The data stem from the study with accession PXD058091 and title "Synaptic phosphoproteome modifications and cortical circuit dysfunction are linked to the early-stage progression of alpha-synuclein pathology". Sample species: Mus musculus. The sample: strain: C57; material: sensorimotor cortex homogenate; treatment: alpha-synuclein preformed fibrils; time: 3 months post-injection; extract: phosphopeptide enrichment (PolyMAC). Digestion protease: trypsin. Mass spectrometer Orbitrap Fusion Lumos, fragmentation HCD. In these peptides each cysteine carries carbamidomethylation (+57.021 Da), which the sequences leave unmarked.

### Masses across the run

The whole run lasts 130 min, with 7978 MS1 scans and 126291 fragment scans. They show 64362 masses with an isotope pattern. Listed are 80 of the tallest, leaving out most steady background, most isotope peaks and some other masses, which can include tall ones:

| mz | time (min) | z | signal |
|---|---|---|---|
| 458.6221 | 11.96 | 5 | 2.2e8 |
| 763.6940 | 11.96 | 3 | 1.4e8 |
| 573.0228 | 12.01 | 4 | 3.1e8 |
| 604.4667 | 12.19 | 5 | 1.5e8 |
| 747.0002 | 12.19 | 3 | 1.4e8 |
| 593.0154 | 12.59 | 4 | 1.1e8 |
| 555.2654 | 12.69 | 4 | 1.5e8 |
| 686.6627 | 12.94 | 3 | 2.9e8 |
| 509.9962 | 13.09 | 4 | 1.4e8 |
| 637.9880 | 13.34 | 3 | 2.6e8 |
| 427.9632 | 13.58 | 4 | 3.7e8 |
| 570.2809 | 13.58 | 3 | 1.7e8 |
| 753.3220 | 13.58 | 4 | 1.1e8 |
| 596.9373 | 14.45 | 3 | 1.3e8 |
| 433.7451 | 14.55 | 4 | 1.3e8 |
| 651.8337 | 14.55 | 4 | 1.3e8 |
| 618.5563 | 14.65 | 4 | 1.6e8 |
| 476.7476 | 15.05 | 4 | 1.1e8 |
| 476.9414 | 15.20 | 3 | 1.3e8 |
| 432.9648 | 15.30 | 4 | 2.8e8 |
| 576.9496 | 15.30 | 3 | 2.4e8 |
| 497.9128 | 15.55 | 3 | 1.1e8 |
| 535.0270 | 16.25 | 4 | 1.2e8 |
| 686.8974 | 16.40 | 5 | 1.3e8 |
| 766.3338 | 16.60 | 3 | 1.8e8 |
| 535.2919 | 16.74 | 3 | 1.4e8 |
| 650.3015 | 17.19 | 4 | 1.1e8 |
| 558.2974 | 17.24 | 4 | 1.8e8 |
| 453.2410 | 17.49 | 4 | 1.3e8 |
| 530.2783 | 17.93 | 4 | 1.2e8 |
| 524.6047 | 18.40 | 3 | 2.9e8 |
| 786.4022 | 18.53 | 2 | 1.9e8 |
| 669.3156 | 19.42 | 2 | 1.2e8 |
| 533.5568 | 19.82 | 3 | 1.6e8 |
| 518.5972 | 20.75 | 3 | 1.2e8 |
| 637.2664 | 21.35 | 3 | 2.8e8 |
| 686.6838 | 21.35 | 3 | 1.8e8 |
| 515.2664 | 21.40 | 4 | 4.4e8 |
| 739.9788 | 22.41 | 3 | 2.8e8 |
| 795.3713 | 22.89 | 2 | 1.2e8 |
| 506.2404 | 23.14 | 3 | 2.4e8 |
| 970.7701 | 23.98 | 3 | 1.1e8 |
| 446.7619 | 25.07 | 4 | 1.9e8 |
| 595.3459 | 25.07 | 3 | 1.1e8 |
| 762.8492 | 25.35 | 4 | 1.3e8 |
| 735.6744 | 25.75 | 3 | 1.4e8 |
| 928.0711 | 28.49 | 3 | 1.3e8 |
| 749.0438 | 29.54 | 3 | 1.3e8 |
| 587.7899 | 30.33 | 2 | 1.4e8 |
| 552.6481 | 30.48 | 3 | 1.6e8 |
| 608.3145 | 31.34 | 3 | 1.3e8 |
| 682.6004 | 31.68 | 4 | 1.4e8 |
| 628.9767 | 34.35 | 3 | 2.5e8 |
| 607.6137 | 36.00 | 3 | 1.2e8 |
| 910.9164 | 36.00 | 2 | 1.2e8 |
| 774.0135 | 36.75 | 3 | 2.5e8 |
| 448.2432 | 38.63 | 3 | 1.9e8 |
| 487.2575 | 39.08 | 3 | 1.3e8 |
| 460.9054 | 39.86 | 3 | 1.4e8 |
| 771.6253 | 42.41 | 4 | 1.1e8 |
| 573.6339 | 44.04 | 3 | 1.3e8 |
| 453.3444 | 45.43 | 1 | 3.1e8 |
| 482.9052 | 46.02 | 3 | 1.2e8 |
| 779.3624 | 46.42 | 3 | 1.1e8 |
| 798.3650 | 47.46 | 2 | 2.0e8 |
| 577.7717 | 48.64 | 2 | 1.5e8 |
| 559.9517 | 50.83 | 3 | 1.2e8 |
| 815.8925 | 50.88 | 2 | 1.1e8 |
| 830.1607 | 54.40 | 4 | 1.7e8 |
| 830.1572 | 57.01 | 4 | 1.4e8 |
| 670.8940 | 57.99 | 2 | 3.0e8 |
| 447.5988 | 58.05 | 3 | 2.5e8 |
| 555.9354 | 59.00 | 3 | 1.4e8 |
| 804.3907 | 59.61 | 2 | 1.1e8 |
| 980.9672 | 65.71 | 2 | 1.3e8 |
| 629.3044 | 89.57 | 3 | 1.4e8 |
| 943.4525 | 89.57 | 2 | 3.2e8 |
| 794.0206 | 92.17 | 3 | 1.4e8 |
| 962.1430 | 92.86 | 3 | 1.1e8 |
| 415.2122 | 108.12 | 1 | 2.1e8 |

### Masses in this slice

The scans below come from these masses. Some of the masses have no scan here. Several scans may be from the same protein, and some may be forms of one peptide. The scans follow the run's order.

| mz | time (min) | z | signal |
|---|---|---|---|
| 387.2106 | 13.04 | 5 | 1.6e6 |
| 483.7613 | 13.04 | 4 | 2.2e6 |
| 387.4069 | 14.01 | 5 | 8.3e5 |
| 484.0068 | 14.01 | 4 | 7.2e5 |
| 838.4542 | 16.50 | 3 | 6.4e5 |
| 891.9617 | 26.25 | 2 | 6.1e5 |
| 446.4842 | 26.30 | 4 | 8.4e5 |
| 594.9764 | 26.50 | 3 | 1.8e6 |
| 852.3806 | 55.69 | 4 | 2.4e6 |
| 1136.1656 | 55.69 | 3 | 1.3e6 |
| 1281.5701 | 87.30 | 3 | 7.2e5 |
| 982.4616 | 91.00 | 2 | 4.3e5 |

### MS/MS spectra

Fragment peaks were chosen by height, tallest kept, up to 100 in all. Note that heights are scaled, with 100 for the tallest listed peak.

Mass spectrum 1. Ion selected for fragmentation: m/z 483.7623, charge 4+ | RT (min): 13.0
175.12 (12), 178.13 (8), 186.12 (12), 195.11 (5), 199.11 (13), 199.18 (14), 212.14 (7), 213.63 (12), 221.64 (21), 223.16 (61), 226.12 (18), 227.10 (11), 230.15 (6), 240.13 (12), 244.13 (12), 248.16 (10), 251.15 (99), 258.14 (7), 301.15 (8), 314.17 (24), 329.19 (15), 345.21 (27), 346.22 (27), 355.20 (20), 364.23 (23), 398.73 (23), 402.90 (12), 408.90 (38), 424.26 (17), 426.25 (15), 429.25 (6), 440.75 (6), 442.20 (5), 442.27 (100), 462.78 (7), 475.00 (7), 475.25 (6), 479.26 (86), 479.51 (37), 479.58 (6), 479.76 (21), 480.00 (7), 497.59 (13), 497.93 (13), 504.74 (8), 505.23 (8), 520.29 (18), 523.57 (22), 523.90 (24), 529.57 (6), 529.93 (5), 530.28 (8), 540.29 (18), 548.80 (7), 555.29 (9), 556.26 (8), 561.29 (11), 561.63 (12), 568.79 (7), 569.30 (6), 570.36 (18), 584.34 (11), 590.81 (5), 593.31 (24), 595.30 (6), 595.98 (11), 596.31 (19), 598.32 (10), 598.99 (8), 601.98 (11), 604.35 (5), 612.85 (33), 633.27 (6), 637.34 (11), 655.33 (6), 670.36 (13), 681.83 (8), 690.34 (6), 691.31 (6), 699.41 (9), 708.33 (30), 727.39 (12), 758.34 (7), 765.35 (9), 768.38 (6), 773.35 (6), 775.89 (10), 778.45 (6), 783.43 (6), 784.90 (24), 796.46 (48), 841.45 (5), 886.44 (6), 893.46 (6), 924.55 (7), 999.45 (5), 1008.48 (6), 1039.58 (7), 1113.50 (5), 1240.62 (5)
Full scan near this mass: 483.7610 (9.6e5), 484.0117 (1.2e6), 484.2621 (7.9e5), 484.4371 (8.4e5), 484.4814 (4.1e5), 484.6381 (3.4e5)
Proposed peptide: HLLDNDGKDKPEKPPTK
Est. probability: 0.99
Other candidates: none
Peak identities:
| m/z | ion |
|---|---|
| 186.12 | int(GK) |
| 195.11 | int(PP) |
| 199.11 | int(PT) |
| 221.64 | y4(2+) |
| 223.16 | a2 |
| 227.10 | int(PE) |
| 230.15 | y2-H2O |
| 240.13 | b4(2+) |
| 244.13 | int(KD) |
| 248.16 | y2 |
| 251.15 | b2 |
| 258.14 | int(EK) |
| 301.15 | int(DGK) |
| 345.21 | y3 |
| 346.22 | b3-H2O |
| 355.20 | int(KPE) |
| 364.23 | b3 |
| 398.73 | y7(2+) |
| 408.90 | y11(3+) |
| 424.26 | y4-H2O |
| 429.25 | int(GKDK) |
| 442.27 | y4 |
| 462.78 | y8(2+) |
| 479.26 | b4 |
| 479.51 | parent-NH3(4+) |
| 479.76 | parent-NH3(4+)+i |
| 480.00 | parent-NH3(4+)+2i |
| 497.59 | b13(3+) |
| 497.93 | b13(3+)+i |
| 504.74 | b9(2+) |
| 520.29 | y9(2+) |
| 561.29 | y15(3+) |
| 561.63 | y15(3+)+i |
| 568.79 | b10(2+) |
| 570.36 | y5 |
| 584.34 | y10(2+) |
| 593.31 | b5 |
| 595.98 | b16(3+) |
| 596.31 | b16(3+)+i |
| 598.99 | y16(3+) |
| 612.85 | y11(2+) |
| 670.36 | y12(2+) |
| 681.83 | b12(2+) |
| 691.31 | b6-NH3 |
| 699.41 | y6 |
| 708.33 | b6 |
| 727.39 | y13(2+) |
| 765.35 | b7 |
| 775.89 | y14-H2O(2+) |
| 778.45 | y7-H2O |
| 784.90 | y14(2+) |
| 796.46 | y7 |
| 841.45 | y15(2+) |
| 924.55 | y8 |
| 1008.48 | b9 |
| 1039.58 | y9 |

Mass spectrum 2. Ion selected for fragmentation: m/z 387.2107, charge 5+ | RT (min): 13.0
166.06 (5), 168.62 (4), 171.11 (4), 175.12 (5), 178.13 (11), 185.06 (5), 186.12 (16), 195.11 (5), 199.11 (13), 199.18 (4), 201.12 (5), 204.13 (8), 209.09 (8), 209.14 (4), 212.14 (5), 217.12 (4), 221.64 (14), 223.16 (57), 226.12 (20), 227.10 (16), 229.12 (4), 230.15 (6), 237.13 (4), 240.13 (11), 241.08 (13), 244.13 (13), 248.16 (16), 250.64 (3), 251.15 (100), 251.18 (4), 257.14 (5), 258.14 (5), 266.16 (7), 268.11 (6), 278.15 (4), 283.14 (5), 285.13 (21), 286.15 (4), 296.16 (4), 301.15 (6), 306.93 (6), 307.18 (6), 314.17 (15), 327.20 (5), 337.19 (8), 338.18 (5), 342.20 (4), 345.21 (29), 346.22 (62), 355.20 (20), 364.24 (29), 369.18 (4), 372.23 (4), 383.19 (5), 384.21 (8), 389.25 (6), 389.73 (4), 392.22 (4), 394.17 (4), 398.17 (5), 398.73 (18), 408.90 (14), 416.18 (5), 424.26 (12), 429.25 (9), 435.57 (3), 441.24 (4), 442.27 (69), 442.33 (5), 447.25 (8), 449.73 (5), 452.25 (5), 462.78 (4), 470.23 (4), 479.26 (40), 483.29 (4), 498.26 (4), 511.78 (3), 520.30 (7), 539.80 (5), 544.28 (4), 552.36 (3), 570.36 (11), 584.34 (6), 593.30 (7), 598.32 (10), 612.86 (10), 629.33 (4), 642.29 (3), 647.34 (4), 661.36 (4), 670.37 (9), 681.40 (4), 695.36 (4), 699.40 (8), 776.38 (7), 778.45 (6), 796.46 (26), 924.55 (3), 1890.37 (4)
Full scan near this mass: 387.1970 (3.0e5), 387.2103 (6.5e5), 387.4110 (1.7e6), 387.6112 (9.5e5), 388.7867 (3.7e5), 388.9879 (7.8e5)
Same neutral mass as scan 1, at another charge and at about the same time. The peaks in common include scan 1's y7(2+), y8, y8(2+), y9(2+), y10(2+), y11(2+), y11(3+) and y12(2+).
Proposed peptide: HLLDNDGKDKPEKPPTK
Est. probability: 0.99
Other candidates: none
Peak identities:
| m/z | ion |
|---|---|
| 171.11 | int(PT-CO) |
| 186.12 | int(GK) |
| 195.11 | int(PP) |
| 199.11 | int(PT) |
| 201.12 | int(LD-CO) |
| 209.09 | int(PE-H2O) |
| 221.64 | y4(2+) |
| 223.16 | a2 |
| 227.10 | int(PE) |
| 229.12 | int(LD) |
| 230.15 | y2-H2O |
| 240.13 | b4(2+) |
| 244.13 | int(KD) |
| 248.16 | y2 |
| 251.15 | b2 |
| 258.14 | int(EK) |
| 266.16 | y7(3+) |
| 278.15 | int(PPT-H2O) |
| 296.16 | int(PPT) |
| 301.15 | int(DGK) |
| 327.20 | y3-H2O |
| 337.19 | int(KPE-H2O) |
| 342.20 | int(LLD) |
| 345.21 | y3 |
| 346.22 | b3-H2O |
| 355.20 | int(KPE) |
| 364.24 | b3 |
| 372.23 | int(KDK) |
| 389.73 | y7-H2O(2+) |
| 398.73 | y7(2+) |
| 408.90 | y11(3+) |
| 416.18 | int(DGKD) |
| 424.26 | y4-H2O |
| 429.25 | int(GKDK) |
| 442.27 | y4 |
| 447.25 | y12(3+) |
| 452.25 | int(PEKP) |
| 462.78 | y8(2+) |
| 470.23 | int(DKPE) |
| 479.26 | b4 |
| 483.29 | int(KPEK) |
| 511.78 | y9-NH3(2+) |
| 520.30 | y9(2+) |
| 552.36 | y5-H2O |
| 570.36 | y5 |
| 584.34 | y10(2+) |
| 593.30 | b5 |
| 612.86 | y11(2+) |
| 661.36 | y12-H2O(2+) |
| 670.37 | y12(2+) |
| 681.40 | y6-H2O |
| 699.40 | y6 |
| 776.38 | y14-NH3(2+) |
| 778.45 | y7-H2O |
| 796.46 | y7 |
| 924.55 | y8 |
Another precursor seems to contribute: FHVEEEGKGK/3 at m/z 387.20, with y2 204.13, b2 285.13, b3 384.21, y4 389.25, b5 642.29, y6 647.34

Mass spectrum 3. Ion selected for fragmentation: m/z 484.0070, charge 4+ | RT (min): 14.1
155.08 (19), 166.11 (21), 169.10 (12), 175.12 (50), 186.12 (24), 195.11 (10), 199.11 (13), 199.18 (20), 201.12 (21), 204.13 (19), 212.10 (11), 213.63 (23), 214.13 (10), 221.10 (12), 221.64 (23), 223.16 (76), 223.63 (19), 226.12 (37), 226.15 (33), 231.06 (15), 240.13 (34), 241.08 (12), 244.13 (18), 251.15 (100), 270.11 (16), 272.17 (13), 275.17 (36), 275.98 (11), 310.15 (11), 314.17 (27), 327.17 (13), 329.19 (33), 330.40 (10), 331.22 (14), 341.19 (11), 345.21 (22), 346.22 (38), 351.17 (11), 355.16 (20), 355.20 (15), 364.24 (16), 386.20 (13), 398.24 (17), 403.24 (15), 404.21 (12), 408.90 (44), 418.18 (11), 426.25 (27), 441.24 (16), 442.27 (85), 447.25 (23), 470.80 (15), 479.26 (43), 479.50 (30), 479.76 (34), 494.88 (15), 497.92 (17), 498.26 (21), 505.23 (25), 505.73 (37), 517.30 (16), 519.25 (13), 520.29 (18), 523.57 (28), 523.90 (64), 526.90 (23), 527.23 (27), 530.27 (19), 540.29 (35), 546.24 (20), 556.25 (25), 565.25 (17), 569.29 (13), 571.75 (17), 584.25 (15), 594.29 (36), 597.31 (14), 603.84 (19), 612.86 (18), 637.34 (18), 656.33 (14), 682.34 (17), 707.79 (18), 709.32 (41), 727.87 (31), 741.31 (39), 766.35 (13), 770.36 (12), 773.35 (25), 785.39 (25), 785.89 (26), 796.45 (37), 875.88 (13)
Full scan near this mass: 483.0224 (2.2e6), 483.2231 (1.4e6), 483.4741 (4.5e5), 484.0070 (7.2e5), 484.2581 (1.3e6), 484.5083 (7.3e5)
Against scan 1, this peptide measures about 0.98 Da heavier. Recurring here: that scan's b4(2+), y3, y4, y4(2+), y7, y9(2+), y11(2+) and y11(3+). Moved by the same mass, divided by the ion's charge: scan 1's b5 to 594.29, b6 to 709.32, b9(2+) to 505.23, b10(2+) to 569.29, b12(2+) to 682.34.
Proposed peptide: HLLDN(deam)DGKDKPEKPPTK
Est. probability: 0.98
Other candidates: none
Peak identities:
| m/z | ion |
|---|---|
| 186.12 | int(GK) |
| 195.11 | int(PP) |
| 199.11 | int(PT) |
| 221.64 | y4(2+) |
| 223.16 | a2 |
| 226.15 | int(KP) |
| 231.06 | int(DN(deam)) |
| 240.13 | b4(2+) |
| 244.13 | int(KD) |
| 251.15 | b2 |
| 345.21 | y3 |
| 346.22 | b3-H2O |
| 355.16 | b6(2+) |
| 364.24 | b3 |
| 408.90 | y11(3+) |
| 442.27 | y4 |
| 447.25 | y12(3+) |
| 479.26 | b4 |
| 479.50 | parent-H2O(4+) |
| 479.76 | parent-NH3(4+) |
| 497.92 | b13(3+) |
| 498.26 | b13(3+)+i |
| 505.23 | b9(2+) |
| 520.29 | y9(2+) |
| 530.27 | b14(3+) |
| 569.29 | b10(2+) |
| 594.29 | b5 |
| 603.84 | y11-H2O(2+) |
| 612.86 | y11(2+) |
| 682.34 | b12(2+) |
| 709.32 | b6 |
| 727.87 | y13(2+) |
| 785.39 | y14(2+) |
| 785.89 | b14-H2O(2+) |
| 796.45 | y7 |

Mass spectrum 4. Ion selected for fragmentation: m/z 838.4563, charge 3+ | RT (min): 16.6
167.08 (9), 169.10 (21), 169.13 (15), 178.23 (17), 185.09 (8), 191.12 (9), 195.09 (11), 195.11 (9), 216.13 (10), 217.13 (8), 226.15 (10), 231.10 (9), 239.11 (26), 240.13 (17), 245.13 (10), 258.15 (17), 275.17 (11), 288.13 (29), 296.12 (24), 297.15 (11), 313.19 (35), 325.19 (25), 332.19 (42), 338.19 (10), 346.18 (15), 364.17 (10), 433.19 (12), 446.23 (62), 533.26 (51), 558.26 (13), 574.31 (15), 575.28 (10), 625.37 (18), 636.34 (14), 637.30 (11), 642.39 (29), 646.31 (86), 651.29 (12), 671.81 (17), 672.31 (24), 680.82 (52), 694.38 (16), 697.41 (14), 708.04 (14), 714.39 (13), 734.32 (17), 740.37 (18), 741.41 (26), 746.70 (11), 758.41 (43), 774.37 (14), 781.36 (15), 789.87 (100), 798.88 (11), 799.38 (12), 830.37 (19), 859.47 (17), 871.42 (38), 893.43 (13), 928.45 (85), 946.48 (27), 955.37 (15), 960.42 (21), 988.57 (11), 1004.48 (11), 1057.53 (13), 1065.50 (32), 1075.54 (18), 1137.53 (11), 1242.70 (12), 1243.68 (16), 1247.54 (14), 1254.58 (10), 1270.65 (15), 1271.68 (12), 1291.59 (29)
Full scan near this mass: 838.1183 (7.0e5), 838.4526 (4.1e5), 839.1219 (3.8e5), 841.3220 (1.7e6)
Proposed peptide: KKEQKPFTPASPVQSTPSKPSDK isolated at M+1
Est. probability: 0.85
Other candidates: something else (0.15)
Peak identities:
| m/z | ion |
|---|---|
| 313.19 | b5-NH3(2+) |
| 446.23 | y4 |
| 574.31 | y5 |
| 625.37 | b5-NH3 |
| 642.39 | b5 |
| 758.41 | y7 |
| 946.48 | y9 |
| 1057.53 | y10-NH3 |
| 1242.70 | b11 |
| 1270.65 | y12 |

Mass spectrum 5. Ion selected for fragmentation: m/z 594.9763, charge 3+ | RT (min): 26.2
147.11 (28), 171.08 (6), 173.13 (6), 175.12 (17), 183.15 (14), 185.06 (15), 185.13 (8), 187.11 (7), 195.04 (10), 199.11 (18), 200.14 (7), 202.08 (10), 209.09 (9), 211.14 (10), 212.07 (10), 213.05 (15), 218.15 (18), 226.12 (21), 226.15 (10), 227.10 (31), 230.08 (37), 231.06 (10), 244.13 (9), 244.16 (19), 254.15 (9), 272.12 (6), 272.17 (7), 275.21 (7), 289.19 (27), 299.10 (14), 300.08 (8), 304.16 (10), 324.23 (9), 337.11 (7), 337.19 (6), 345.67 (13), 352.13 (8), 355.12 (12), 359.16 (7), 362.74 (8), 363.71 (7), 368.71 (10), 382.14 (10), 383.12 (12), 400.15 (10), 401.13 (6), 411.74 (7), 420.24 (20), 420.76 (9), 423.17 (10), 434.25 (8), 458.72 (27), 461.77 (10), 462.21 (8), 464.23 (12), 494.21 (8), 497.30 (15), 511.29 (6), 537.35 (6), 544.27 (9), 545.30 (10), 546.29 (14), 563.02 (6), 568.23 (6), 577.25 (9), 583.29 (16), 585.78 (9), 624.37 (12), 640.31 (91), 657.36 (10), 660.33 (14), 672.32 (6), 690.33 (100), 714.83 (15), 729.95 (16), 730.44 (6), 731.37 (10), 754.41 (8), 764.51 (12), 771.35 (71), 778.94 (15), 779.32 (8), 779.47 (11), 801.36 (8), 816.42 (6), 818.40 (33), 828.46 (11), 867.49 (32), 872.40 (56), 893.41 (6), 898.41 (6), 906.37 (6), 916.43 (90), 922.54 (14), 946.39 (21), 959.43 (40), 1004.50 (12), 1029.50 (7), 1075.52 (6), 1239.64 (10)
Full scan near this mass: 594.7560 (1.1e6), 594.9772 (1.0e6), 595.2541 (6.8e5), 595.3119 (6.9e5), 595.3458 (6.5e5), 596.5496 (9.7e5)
Proposed peptide: DKDGKPLLPEPEETSK
Est. probability: 0.99
Other candidates: none
Peak identities:
| m/z | ion |
|---|---|
| 147.11 | y1 |
| 171.08 | b3-H2O(2+) |
| 226.12 | b2-H2O |
| 227.10 | b2-NH3 |
| 244.13 | b2 |
| 324.23 | int(PLL) |
| 345.67 | y6(2+) |
| 359.16 | b3 |
| 434.25 | b8(2+) |
| 458.72 | y8(2+) |
| 464.23 | y4 |
| 544.27 | b5 |
| 672.32 | y6-H2O |
| 690.33 | y6 |
| 754.41 | b7 |
| 801.36 | y7-H2O |
| 867.49 | b8 |
| 898.41 | y8-H2O |
| 916.43 | y8 |
| 1029.50 | y9 |
| 1239.64 | y11 |
Another precursor seems to contribute: DNSTMGYMAAK/2 at m/z 594.76, with y2 218.15, b2 230.08, y3 289.19, y5 583.29, y6 640.31, y7 771.35, y8 872.40, y9 959.43

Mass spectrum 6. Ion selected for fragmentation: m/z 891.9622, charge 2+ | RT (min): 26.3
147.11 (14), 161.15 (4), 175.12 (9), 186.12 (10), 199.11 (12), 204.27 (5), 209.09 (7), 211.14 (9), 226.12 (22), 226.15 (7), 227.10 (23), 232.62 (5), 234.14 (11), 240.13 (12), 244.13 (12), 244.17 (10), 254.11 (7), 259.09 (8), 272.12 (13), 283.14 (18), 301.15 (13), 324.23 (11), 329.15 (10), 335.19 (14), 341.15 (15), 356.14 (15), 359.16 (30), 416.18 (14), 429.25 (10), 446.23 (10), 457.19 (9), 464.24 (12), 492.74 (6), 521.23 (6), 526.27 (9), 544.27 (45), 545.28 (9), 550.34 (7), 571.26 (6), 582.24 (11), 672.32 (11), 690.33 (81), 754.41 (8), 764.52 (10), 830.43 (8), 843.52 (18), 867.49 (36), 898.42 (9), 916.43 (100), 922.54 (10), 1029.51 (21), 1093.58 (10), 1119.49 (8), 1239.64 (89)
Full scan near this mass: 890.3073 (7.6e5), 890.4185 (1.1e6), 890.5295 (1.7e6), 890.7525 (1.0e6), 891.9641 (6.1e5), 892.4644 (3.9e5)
The same neutral mass as scan 5, at another charge and at about the same time. Shared peaks include scan 5's b7, b8, y1, y4, y6, y8, y9 and y11.
Proposed peptide: DKDGKPLLPEPEETSK
Est. probability: 0.99
Other candidates: none
Peak identities:
| m/z | ion |
|---|---|
| 147.11 | y1 |
| 186.12 | int(GK) |
| 211.14 | int(PL) |
| 226.12 | b2-H2O |
| 226.15 | int(KP) |
| 227.10 | b2-NH3 |
| 234.14 | y2 |
| 244.13 | b2 |
| 259.09 | int(EE) |
| 301.15 | int(KDG) |
| 324.23 | int(PLL) |
| 335.19 | y3 |
| 341.15 | b3-H2O |
| 356.14 | int(EPE) |
| 359.16 | b3 |
| 416.18 | b4 |
| 429.25 | int(KDGK) |
| 446.23 | y4-H2O |
| 457.19 | int(PEET) |
| 464.24 | y4 |
| 526.27 | b5-H2O |
| 544.27 | b5 |
| 582.24 | int(PEPEE) |
| 672.32 | y6-H2O |
| 690.33 | y6 |
| 754.41 | b7 |
| 867.49 | b8 |
| 898.42 | y8-H2O |
| 916.43 | y8 |
| 1029.51 | y9 |
| 1093.58 | b10 |
| 1239.64 | y11 |

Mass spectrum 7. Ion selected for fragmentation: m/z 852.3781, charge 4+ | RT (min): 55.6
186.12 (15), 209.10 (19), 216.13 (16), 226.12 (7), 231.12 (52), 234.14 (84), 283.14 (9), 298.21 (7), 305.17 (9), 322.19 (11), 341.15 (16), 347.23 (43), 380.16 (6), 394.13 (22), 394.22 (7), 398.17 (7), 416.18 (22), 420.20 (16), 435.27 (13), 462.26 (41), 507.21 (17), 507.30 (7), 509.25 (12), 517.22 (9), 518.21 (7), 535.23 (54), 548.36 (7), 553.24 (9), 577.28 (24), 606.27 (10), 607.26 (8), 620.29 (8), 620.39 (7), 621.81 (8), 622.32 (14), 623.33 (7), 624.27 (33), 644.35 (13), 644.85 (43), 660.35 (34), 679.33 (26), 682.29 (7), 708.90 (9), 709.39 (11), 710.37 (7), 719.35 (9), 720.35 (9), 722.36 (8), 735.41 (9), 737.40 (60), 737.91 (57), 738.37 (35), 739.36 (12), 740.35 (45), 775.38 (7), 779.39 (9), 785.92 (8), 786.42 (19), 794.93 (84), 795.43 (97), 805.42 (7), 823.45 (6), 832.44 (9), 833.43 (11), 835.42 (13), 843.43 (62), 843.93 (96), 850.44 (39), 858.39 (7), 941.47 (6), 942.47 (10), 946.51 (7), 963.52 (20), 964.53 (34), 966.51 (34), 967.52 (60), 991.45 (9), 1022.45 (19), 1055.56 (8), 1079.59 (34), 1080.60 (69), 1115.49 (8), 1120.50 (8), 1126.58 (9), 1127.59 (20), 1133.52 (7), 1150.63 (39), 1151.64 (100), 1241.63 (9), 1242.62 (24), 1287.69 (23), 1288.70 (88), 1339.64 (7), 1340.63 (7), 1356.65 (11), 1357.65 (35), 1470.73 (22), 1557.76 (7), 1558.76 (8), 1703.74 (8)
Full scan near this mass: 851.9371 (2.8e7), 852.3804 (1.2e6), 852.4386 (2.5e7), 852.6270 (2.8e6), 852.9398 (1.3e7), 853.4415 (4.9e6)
Proposed peptide: DAGVKEEETSSMVPQDPEDELETDDPEMKR
Est. probability: 0.60
Other candidates: something else (0.40)
Peak identities:
| m/z | ion |
|---|---|
| 660.35 | y5 |
| 775.38 | y6 |
| 858.39 | b8 |
| 991.45 | y8 |
| 1022.45 | y17(2+) |
| 1115.49 | b11-H2O |
| 1120.50 | y9 |
| 1703.74 | b16 |

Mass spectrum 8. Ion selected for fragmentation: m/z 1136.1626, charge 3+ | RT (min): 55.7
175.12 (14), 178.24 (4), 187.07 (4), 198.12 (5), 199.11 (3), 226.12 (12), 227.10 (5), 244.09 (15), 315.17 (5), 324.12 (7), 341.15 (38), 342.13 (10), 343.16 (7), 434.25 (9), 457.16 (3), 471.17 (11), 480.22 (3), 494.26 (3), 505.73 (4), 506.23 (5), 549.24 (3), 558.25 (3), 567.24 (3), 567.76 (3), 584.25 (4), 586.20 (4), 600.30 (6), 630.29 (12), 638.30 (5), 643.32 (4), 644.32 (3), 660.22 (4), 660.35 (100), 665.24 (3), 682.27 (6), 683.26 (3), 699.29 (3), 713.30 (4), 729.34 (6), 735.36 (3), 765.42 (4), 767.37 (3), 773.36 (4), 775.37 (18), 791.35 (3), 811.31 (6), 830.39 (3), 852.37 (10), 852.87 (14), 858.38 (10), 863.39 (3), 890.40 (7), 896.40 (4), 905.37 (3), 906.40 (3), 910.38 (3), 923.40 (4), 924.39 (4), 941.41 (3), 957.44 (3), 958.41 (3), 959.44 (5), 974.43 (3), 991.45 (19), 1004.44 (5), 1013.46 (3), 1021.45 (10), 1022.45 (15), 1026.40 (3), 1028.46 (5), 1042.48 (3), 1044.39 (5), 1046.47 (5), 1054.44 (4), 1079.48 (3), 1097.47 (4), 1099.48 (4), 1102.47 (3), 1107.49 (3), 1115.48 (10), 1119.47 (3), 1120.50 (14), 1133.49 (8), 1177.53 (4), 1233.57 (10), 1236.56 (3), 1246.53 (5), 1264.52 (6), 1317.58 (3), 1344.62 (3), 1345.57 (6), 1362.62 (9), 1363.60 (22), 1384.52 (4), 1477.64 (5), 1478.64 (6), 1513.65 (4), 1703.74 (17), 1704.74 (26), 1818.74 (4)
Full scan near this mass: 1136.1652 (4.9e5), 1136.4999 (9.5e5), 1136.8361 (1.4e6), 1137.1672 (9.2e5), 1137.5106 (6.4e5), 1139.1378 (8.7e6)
Proposed peptide: DAGVKEEETSSMVPQDPEDELETDDPEMKR
Est. probability: 0.99
Other candidates: none
Peak identities:
| m/z | ion |
|---|---|
| 175.12 | y1 |
| 187.07 | b2 |
| 198.12 | int(PQ-CO) |
| 199.11 | int(PE-CO) |
| 226.12 | int(PQ) |
| 227.10 | int(PE) |
| 244.09 | b3 |
| 315.17 | a4 |
| 341.15 | int(PQD) |
| 343.16 | b4 |
| 434.25 | y3 |
| 457.16 | int(DPED) |
| 471.17 | int(PEDE) |
| 480.22 | b9(2+) |
| 558.25 | b11-H2O(2+) |
| 567.24 | b11(2+) |
| 584.25 | int(PEDEL) |
| 600.30 | b6 |
| 643.32 | y5-NH3 |
| 660.35 | y5 |
| 682.27 | int(PQDPED) |
| 713.30 | int(PEDELE) |
| 729.34 | b7 |
| 775.37 | y6 |
| 830.39 | a8 |
| 852.37 | b16(2+) |
| 852.87 | b16(2+)+i |
| 858.38 | b8 |
| 890.40 | y7 |
| 941.41 | b9-H2O |
| 959.44 | b9 |
| 974.43 | y8-NH3 |
| 991.45 | y8 |
| 1013.46 | y17-H2O(2+) |
| 1022.45 | y17(2+) |
| 1028.46 | b10-H2O |
| 1046.47 | b10 |
| 1102.47 | y9-H2O |
| 1115.48 | b11-H2O |
| 1120.50 | y9 |
| 1133.49 | b11 |
| 1233.57 | y10 |
| 1246.53 | b12-H2O |
| 1264.52 | b12 |
| 1344.62 | y11-H2O |
| 1345.57 | b13-H2O |
| 1362.62 | y11 |
| 1363.60 | b13 |
| 1477.64 | y12 |
| 1478.64 | y12+i |
| 1703.74 | b16 |
| 1704.74 | b16+i |
| 1818.74 | y15 |

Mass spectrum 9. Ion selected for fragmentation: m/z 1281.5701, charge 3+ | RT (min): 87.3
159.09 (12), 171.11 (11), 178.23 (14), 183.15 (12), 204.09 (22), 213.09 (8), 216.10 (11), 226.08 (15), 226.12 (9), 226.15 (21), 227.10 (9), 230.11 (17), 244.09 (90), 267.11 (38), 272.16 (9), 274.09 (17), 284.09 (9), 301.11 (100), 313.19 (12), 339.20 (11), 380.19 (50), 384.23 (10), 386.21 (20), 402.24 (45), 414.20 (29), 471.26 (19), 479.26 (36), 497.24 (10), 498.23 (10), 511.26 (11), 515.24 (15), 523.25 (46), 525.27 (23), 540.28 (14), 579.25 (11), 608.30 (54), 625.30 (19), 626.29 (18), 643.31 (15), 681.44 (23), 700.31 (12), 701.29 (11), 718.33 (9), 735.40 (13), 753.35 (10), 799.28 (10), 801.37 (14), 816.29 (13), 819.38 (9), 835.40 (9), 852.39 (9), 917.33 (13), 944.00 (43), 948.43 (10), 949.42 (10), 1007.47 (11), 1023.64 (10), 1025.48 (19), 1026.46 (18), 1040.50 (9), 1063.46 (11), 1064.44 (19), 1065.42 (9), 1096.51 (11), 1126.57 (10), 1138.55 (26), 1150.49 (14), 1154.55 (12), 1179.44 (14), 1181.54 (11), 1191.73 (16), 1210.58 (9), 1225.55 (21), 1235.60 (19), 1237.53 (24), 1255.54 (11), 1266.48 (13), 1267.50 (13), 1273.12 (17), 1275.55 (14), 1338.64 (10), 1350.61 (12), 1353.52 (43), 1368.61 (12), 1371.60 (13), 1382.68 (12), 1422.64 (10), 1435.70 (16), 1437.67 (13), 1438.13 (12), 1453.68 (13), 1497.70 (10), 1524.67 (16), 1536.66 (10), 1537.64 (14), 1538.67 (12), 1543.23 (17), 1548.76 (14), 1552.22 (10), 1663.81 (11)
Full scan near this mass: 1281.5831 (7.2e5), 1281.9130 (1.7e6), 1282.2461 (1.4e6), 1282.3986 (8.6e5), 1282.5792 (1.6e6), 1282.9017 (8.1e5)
Proposed peptide: NEGITQPLPDSPKPMGTDQAIDALSSDFTCSS(ph)PTGK
Est. probability: 0.85
Other candidates: something else (0.15)
Peak identities:
| m/z | ion |
|---|---|
| 216.10 | a2 |
| 226.08 | b2-H2O |
| 244.09 | b2 |
| 272.16 | int(GIT) |
| 284.09 | b3-NH3 |
| 301.11 | b3 |
| 313.19 | int(SPK) |
| 339.20 | int(QPL) |
| 384.23 | y4-H2O |
| 386.21 | a4 |
| 402.24 | y4 |
| 414.20 | b4 |
| 471.26 | y5-H3PO4 |
| 497.24 | b5-H2O |
| 498.23 | b5-NH3 |
| 515.24 | b5 |
| 525.27 | int(PDSPK) |
| 625.30 | b6-H2O |
| 626.29 | b6-NH3 |
| 643.31 | b6 |
| 718.33 | y7-H3PO4 |
| 799.28 | y7-NH3 |
| 816.29 | y7 |
| 819.38 | y8-H3PO4 |
| 917.33 | y8 |
| 1179.44 | y10 |
| 1181.54 | y33(3+) |
| 1255.54 | y12-H3PO4 |
| 1266.48 | y11 |
| 1275.55 | parent-H2O(3+) |
| 1353.52 | y12 |
| 1368.61 | y13-H3PO4 |
| 1438.13 | y27-H2O(2+) |
| 1537.64 | y14 |

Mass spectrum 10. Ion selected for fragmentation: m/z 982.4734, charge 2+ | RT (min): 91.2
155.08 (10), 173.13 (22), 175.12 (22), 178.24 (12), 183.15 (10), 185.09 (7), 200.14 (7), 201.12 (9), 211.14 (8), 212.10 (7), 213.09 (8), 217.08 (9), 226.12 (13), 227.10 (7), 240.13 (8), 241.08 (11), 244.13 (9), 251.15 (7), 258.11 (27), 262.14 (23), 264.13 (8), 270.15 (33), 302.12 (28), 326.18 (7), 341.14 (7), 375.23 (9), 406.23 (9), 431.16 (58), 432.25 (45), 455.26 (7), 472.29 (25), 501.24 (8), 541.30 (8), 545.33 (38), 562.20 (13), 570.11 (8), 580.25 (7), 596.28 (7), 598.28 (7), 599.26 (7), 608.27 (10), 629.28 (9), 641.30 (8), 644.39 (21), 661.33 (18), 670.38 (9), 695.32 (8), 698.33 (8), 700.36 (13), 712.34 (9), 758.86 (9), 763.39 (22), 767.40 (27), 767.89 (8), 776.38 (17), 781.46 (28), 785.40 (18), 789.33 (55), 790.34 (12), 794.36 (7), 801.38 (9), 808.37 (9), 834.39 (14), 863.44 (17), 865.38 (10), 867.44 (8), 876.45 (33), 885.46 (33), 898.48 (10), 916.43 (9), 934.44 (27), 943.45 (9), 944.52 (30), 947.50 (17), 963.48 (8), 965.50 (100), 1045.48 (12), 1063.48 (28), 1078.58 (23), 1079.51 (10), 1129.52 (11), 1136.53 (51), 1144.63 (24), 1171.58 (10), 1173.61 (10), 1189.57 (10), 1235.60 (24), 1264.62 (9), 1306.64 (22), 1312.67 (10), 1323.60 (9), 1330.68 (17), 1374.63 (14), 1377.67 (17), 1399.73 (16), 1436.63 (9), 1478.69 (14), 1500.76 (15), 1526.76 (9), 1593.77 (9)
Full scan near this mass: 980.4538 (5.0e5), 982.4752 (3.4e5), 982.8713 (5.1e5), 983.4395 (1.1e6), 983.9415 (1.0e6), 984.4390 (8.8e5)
Proposed peptide: KLDADWVGGYSMEHLSR
Est. probability: 0.55
Other candidates: something else (0.45)
Peak identities:
| m/z | ion |
|---|---|
| 175.12 | y1 |
| 375.23 | y3 |
| 712.34 | b6-NH3 |
| 867.44 | b8-H2O |
| 885.46 | b8 |
| 1079.51 | y9 |
| 1136.53 | y10 |
| 1235.60 | y11 |
| 1323.60 | b12 |

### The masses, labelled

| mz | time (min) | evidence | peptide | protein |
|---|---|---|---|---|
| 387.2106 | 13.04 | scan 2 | HLLDNDGKDKPEKPPTK | Cast |
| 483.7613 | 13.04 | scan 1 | HLLDNDGKDKPEKPPTK | Cast |
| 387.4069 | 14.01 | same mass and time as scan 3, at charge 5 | HLLDN(deam)DGKDKPEKPPTK | Cast |
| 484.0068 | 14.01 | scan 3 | HLLDN(deam)DGKDKPEKPPTK | Cast |
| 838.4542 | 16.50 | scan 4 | KKEQKPFTPASPVQSTPSKPSDK isolated at M+1 | Cast |
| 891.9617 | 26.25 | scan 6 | DKDGKPLLPEPEETSK | Cast |
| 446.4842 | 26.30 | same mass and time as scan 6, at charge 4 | DKDGKPLLPEPEETSK | Cast |
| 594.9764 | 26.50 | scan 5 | DKDGKPLLPEPEETSK | Cast |
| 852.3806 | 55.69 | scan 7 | DAGVKEEETSSMVPQDPEDELETDDPEMKR (uncertain) | Camk4, if the peptide is right |
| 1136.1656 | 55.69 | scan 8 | DAGVKEEETSSMVPQDPEDELETDDPEMKR | Camk4 |
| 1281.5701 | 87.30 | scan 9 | NEGITQPLPDSPKPMGTDQAIDALSSDFTCSS(ph)PTGK | Cast |
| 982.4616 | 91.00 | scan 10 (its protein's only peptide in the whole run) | KLDADWVGGYSMEHLSR (uncertain) | Ggcx, if the peptide is right (rests on one peptide) |

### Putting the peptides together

- Scans 1, 2, 3, 4, 5, 6 and 9: 4 peptides of Calpastatin (Cast, P51125). These scans cover residues 209-231, 293-328, 426-441 and 698-714 of its 788 residues.